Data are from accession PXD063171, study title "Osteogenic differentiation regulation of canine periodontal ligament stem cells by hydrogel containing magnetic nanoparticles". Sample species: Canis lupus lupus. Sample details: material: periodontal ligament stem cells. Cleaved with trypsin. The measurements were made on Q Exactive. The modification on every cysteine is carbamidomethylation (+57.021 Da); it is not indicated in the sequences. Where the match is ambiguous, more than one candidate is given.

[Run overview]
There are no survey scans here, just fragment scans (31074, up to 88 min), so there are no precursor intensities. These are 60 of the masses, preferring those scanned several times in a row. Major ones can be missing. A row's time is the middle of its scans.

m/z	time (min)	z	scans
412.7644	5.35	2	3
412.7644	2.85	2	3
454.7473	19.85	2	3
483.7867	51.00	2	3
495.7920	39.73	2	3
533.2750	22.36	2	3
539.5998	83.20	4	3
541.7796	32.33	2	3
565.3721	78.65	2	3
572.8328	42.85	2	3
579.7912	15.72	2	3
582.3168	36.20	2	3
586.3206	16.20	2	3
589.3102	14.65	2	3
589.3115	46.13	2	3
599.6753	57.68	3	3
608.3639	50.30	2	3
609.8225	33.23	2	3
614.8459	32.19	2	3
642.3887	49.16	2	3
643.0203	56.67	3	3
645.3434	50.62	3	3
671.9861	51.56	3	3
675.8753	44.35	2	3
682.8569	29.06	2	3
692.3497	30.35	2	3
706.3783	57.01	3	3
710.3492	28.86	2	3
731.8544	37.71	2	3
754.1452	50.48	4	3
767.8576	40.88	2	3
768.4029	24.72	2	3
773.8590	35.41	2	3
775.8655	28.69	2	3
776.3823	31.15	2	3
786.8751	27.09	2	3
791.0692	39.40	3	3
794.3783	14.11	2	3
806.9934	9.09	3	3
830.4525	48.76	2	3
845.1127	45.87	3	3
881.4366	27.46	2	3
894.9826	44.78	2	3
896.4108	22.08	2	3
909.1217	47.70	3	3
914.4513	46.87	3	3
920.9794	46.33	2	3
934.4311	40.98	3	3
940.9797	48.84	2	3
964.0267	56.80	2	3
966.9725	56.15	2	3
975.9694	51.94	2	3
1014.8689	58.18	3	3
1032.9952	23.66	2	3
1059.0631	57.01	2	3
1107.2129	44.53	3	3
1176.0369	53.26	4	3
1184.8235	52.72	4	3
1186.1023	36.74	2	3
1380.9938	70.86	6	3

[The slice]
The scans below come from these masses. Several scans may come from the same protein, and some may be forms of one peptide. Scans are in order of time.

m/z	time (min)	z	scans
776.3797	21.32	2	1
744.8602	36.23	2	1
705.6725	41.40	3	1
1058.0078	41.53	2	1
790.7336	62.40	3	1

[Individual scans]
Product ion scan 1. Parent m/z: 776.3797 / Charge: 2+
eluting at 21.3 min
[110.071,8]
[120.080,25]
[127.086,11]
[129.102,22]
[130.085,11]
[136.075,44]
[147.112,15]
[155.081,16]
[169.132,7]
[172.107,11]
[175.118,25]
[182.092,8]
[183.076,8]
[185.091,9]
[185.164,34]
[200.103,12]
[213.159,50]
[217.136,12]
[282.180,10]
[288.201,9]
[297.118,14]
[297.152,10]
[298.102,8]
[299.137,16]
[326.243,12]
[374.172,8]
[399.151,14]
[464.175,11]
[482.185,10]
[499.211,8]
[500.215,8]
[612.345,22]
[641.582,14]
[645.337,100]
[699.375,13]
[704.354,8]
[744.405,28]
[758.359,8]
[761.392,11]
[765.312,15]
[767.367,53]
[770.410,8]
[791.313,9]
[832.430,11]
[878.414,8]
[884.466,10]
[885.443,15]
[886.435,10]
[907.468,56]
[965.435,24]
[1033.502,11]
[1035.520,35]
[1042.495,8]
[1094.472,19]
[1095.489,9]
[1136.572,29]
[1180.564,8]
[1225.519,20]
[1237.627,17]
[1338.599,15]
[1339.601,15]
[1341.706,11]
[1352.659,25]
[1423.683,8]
Candidate: QADTTQYVPMLER
Assignment confidence: 0.99
Identified fragments: 175.118 = y1; 645.337 = y5; 744.405 = y6; 907.468 = y7; 1035.520 = y8; 1136.572 = y9; 1237.627 = y10; 1352.659 = y11; 1423.683 = y12; 200.103 = b2; 182.092 = b2-H2O; 183.076 = b2-NH3; 297.118 = b3-H2O; 298.102 = b3-NH3; 399.151 = b4-NH3; 499.211 = b5-H2O; 791.313 = b7-NH3; 172.107 = a2; 767.367 = parent-H2O^2; 374.172 = internal MLE; 136.075 = imm. Y

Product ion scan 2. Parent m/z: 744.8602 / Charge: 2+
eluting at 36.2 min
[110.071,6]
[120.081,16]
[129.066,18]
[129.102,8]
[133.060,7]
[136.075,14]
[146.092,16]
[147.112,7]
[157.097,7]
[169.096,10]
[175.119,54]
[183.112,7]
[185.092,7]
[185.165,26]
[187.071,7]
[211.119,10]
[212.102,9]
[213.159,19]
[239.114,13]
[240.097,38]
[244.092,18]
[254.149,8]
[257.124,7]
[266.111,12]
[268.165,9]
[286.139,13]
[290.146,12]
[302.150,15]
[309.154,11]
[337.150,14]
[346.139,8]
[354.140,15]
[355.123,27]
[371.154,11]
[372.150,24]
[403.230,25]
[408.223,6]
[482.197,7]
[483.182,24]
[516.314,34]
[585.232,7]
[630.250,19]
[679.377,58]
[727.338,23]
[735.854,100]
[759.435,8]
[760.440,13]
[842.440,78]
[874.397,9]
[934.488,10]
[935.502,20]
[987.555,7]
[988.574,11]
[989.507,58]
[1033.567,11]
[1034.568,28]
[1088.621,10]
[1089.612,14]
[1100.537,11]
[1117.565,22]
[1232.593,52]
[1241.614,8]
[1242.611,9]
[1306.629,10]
Candidate: no confident match

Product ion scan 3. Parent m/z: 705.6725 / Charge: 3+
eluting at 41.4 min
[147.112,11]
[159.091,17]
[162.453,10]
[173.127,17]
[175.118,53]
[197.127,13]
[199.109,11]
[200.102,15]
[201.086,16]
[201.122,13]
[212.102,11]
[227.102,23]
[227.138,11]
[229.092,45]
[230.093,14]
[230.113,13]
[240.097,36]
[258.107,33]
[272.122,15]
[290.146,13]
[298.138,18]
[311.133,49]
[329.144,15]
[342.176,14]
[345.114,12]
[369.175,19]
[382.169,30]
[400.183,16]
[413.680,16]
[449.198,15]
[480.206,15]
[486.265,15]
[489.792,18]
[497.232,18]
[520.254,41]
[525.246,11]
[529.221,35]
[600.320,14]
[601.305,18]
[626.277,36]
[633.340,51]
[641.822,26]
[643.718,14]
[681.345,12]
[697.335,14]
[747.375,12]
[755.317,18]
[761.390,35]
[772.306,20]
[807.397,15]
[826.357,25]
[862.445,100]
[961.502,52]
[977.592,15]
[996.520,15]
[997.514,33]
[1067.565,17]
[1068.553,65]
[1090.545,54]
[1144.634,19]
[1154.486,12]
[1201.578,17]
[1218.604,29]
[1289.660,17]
Candidate: EQAAEPEAAQEVTQLMVDR
Assignment confidence: 0.99
Identified fragments: 175.118 = y1; 290.146 = y2; 520.254 = y4; 633.340 = y5; 761.390 = y6; 862.445 = y7; 961.502 = y8; 1090.545 = y9; 1218.604 = y10; 1289.660 = y11; 258.107 = b2; 329.144 = b3; 400.183 = b4; 529.221 = b5; 626.277 = b6; 755.317 = b7; 826.357 = b8; 1154.486 = b11; 1201.578 = y10-NH3; 601.305 = y10-NH3^2; 240.097 = b2-H2O; 311.133 = b3-H2O; 382.169 = b4-H2O; 230.113 = a2; 173.127 = internal VT-CO; 199.109 = internal EP-CO; 200.102 = internal QA; 201.086 = internal AE; 201.122 = internal VT; 227.102 = internal EP; 272.122 = internal AAE; 298.138 = internal AEP; 369.175 = internal AAEP; 497.232 = internal PEAAQ

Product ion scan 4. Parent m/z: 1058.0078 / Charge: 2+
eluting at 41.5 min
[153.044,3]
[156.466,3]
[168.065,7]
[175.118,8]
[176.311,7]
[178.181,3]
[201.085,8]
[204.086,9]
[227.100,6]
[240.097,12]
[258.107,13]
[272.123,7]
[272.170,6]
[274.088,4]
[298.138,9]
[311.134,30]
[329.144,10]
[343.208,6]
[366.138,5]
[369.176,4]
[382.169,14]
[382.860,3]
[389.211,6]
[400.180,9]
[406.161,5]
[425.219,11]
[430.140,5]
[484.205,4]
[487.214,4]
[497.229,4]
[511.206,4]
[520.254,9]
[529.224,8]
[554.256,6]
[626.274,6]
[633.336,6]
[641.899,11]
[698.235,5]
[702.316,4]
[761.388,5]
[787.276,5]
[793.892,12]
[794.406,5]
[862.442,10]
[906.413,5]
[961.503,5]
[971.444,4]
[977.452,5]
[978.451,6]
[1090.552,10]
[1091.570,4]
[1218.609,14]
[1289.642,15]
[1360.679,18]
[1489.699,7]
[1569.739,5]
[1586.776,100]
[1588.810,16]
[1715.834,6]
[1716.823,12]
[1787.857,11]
The same neutral mass as scan 3, at another charge and at about the same time. The peaks in common include scan 3's y4, y5, y6, y7, y8, y9, y10 and y11.
Candidate: EQAAEPEAAQEVTQLMVDR
Assignment confidence: 0.99
Identified fragments: 175.118 = y1; 389.211 = y3; 520.254 = y4; 633.336 = y5; 761.388 = y6; 862.442 = y7; 961.503 = y8; 1090.552 = y9; 1218.609 = y10; 1289.642 = y11; 1360.679 = y12; 1586.776 = y14; 793.892 = y14^2; 1715.834 = y15; 258.107 = b2; 329.144 = b3; 400.180 = b4; 529.224 = b5; 626.274 = b6; 1569.739 = y14-NH3; 240.097 = b2-H2O; 311.134 = b3-H2O; 382.169 = b4-H2O; 511.206 = b5-H2O; 201.085 = internal AE; 227.100 = internal EP; 272.123 = internal AAE; 298.138 = internal AEP; 369.176 = internal AAEP; 1716.823 = y15 13C

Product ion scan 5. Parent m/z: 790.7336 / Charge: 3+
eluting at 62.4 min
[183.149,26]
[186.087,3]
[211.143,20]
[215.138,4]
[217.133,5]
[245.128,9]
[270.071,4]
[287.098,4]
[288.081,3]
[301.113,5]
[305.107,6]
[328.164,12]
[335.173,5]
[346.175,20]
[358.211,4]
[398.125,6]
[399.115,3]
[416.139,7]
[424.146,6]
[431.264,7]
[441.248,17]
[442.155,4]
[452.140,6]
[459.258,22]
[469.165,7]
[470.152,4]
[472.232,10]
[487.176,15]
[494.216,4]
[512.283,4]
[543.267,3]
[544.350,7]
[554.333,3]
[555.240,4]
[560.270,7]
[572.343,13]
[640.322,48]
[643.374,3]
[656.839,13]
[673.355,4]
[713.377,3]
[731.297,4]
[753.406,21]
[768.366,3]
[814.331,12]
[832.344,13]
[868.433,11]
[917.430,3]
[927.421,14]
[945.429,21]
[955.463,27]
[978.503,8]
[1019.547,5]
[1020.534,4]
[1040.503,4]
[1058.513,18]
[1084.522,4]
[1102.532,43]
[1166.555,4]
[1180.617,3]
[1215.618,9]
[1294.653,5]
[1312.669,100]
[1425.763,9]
Candidate: DNGQAPFTIIPIFSDLPAHGMK picked at isotope +1
Assignment confidence: 0.90
Identified fragments: 335.173 = y3; 472.232 = y4; 543.267 = y5; 640.322 = y6; 753.406 = y7; 868.433 = y8; 955.463 = y9; 1102.532 = y10; 1215.618 = y11; 1312.669 = y12; 656.839 = y12^2; 1425.763 = y13; 713.377 = y13^2; 287.098 = b3; 1084.522 = y10-H2O; 1294.653 = y12-H2O; 270.071 = b3-NH3; 398.125 = b4-NH3; 469.165 = b5-NH3; 814.331 = b8-NH3; 927.421 = b9-NH3; 1040.503 = b10-NH3; 183.149 = internal IP-CO; 186.087 = internal GQ; 211.143 = internal IP; 215.138 = internal TI; 217.133 = internal PF-CO; 245.128 = internal PF; 328.164 = internal PFT-H2O; 346.175 = internal PFT; 358.211 = internal PIF; 459.258 = internal PFTI; 494.216 = internal PAHGM; 560.270 = internal PIFSD; 572.343 = internal PFTII; 673.355 = internal PIFSDL

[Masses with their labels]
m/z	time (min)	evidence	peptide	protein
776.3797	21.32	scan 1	QADTTQYVPMLER	PDGFRA
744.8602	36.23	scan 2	unknown	-
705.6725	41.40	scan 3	EQAAEPEAAQEVTQLMVDR	AP-3 complex subunit delta-1 (A0A8C0SF13)
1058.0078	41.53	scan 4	EQAAEPEAAQEVTQLMVDR	AP-3 complex subunit delta-1 (A0A8C0SF13)
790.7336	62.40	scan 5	DNGQAPFTIIPIFSDLPAHGMK picked at isotope +1	ANKRD29